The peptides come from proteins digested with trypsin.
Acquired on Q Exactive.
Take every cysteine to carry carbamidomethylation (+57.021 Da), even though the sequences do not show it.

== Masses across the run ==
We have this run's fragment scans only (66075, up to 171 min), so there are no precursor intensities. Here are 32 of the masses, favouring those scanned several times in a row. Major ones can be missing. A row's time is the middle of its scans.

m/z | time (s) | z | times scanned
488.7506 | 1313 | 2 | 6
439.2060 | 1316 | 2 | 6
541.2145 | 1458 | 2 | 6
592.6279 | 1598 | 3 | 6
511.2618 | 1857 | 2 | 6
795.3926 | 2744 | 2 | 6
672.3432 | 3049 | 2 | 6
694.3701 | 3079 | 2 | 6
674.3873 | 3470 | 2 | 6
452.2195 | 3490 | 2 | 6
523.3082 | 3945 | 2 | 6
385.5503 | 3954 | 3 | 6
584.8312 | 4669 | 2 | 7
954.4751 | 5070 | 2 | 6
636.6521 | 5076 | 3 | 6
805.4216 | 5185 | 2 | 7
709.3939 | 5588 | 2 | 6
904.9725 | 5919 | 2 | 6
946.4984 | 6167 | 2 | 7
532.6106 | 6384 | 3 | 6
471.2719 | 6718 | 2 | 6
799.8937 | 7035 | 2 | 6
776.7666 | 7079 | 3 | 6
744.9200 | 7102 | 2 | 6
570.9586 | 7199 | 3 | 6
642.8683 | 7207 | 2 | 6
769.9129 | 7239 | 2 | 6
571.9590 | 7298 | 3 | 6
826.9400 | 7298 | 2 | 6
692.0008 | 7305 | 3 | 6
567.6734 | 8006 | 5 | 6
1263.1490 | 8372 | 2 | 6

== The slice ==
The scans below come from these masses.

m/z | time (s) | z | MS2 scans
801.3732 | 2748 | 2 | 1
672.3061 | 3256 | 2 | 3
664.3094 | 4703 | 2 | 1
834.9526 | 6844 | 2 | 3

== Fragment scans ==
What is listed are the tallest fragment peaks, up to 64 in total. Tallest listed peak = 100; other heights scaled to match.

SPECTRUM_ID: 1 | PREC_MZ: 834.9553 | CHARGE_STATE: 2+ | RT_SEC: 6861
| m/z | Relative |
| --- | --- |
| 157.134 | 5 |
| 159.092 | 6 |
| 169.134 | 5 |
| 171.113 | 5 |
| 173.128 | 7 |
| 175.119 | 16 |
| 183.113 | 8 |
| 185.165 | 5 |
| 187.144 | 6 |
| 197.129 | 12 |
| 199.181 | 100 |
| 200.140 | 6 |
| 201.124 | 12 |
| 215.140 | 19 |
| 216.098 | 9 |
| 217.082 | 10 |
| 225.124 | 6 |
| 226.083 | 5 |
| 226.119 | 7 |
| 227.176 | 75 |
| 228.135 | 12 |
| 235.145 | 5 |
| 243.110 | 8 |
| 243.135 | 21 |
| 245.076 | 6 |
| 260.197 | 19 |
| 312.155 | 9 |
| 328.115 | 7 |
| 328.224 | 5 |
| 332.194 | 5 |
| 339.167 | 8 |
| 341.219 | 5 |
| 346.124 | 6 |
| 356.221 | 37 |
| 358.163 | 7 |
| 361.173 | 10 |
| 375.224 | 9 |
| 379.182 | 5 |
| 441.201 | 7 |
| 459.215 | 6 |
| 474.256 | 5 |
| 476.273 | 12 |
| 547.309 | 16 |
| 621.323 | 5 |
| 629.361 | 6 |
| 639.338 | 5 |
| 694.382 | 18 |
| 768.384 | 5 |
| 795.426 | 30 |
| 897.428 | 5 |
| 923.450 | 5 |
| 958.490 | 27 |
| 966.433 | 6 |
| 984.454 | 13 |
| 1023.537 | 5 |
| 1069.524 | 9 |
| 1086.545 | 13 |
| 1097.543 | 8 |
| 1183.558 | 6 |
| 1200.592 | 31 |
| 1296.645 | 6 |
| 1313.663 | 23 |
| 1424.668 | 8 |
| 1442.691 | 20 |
Putative peptide: LLEINQYTFATDIK
Assignment confidence: firm
Assignments:
260.197  y2
375.224  y3
476.273  y4
547.309  y5
694.382  y6
795.426  y7
958.490  y8
1086.545  y9
1200.592  y10
1313.663  y11
227.176  b2
356.221  b3
1069.524  y9-NH3
1183.558  y10-NH3
1296.645  y11-NH3
199.181  a2
328.224  a3
200.140  int IN-CO
215.140  int LE-CO
217.082  int TD
225.124  int LE-H2O
228.135  int IN
243.110  int NQ
243.135  int LE

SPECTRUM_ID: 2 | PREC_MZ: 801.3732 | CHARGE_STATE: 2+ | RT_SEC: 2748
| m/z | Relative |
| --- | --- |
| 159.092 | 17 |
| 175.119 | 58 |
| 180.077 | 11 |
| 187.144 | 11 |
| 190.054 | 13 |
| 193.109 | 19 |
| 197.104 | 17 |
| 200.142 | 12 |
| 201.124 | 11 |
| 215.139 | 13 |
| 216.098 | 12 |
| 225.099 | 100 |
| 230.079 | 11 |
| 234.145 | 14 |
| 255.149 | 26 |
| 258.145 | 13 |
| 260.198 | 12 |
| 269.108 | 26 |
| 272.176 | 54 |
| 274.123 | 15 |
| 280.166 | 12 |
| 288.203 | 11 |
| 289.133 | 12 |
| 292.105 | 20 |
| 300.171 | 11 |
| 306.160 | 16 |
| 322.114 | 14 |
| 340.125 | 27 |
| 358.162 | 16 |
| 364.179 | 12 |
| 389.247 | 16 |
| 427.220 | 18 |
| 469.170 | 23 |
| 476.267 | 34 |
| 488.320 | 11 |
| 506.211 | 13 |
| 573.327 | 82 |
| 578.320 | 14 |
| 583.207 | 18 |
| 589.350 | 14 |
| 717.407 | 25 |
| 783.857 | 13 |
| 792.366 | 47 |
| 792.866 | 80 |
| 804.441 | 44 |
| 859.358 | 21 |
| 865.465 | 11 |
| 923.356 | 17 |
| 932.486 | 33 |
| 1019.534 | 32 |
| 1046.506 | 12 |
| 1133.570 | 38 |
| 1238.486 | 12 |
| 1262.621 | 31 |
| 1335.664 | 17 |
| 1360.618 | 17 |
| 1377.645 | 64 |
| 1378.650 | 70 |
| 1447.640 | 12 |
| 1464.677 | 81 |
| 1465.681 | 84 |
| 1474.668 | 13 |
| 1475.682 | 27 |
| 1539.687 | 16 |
Putative peptide: HSNEDSQSGALGIMR
Assignment confidence: firm
Assignments:
175.119  y1
306.160  y2
476.267  y4
589.350  y5
717.407  y7
804.441  y8
1019.534  y10
1377.645  y13
1464.677  y14
225.099  b2
583.207  b5
289.133  y2-NH3
1360.618  y13-NH3
1447.640  y14-NH3
322.114  b3-NH3
197.104  a2
792.366  prec-H2O^2
792.866  prec-NH3^2
216.098  int SQ
1378.650  y13 isotope
1465.681  y14 isotope

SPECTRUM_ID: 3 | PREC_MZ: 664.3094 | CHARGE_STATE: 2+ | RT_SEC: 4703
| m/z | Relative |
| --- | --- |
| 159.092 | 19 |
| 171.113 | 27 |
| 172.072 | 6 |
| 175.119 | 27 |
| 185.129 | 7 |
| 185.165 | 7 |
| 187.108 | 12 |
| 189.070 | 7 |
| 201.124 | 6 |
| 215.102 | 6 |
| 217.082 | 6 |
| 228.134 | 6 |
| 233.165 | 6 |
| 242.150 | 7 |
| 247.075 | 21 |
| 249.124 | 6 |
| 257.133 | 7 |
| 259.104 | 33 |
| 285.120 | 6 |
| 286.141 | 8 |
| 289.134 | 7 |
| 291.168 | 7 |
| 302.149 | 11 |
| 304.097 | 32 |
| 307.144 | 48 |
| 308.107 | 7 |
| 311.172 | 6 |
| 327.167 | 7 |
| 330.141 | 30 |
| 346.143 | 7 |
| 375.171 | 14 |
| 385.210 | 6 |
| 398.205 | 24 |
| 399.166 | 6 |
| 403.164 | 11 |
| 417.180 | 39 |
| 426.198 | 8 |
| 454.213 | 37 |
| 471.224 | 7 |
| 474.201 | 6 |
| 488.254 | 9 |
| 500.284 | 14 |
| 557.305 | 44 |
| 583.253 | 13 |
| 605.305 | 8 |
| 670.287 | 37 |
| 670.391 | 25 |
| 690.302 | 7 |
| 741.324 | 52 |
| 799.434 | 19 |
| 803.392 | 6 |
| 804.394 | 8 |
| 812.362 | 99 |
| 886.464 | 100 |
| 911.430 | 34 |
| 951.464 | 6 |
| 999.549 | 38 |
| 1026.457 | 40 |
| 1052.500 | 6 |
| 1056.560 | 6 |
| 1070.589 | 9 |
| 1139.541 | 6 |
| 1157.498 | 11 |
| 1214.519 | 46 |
Putative peptide: IGMDVAASEFCK
Assignment confidence: firm
Assignments:
307.144  y2
454.213  y3
583.253  y4
670.287  y5
741.324  y6
812.362  y7
911.430  y8
1026.457  y9
1157.498  y10
1214.519  y11
171.113  b2
417.180  b4
289.134  y2-H2O
399.166  b4-H2O
187.108  int DV-CO
189.070  int GM
215.102  int DV
217.082  int SE
242.150  int VAA
247.075  int MD
286.141  int DVA
304.097  int GMD
308.107  int FC
346.143  int MDV
403.164  int GMDV

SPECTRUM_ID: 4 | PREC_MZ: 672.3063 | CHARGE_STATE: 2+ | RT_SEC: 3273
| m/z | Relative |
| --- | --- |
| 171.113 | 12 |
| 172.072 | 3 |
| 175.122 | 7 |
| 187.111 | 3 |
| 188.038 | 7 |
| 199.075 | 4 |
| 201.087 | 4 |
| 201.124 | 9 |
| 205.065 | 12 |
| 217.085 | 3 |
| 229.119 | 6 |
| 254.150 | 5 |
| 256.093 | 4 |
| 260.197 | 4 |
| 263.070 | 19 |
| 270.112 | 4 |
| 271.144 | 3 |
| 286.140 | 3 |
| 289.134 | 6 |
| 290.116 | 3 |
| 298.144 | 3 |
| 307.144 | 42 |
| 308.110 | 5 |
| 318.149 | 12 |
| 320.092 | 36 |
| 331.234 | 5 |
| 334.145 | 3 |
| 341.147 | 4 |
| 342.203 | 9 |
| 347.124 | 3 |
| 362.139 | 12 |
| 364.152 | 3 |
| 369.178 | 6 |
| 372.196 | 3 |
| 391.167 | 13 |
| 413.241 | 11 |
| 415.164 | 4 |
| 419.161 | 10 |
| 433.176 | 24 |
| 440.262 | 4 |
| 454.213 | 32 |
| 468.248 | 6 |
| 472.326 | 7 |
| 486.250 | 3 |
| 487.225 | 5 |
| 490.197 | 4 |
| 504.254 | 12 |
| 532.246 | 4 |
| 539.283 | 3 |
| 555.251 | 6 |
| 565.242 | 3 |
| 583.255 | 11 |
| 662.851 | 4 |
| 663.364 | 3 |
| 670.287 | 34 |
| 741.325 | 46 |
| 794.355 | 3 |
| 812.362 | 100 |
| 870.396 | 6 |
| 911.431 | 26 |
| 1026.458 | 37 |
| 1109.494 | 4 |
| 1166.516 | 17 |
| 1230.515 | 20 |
Against scan 3, this peptide measures about 15.99 Da heavier. The peaks in common include that scan's y2, y3, y4, y5, y6, y7, y8 and y9. Shifted by that mass: that scan's b4 to 433.176, y11 to 1230.515.
Putative peptide: IGM(+15.99)DVAASEFCK
Assignment confidence: firm
Assignments:
307.144  y2
454.213  y3
583.255  y4
670.287  y5
741.325  y6
812.362  y7
911.431  y8
1026.458  y9
1230.515  y11
171.113  b2
318.149  b3
433.176  b4
532.246  b5
289.134  y2-H2O
290.116  y2-NH3
565.242  y4-H2O
794.355  y7-H2O
1109.494  y10-CH4SO
1166.516  y11-CH4SO
254.150  b3-CH4SO
369.178  b4-CH4SO
415.164  b4-H2O
468.248  b5-CH4SO
539.283  b6-CH4SO
205.065  int GM(+15.99)
263.070  int M(+15.99)D
286.140  int DVA
320.092  int GM(+15.99)D
362.139  int M(+15.99)DV
364.152  int SEF
419.161  int GM(+15.99)DV

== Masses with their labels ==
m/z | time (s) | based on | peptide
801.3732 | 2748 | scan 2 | HSNEDSQSGALGIMR
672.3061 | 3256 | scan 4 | IGM(+15.99)DVAASEFCK
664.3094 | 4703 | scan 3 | IGMDVAASEFCK
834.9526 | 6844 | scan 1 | LLEINQYTFATDIK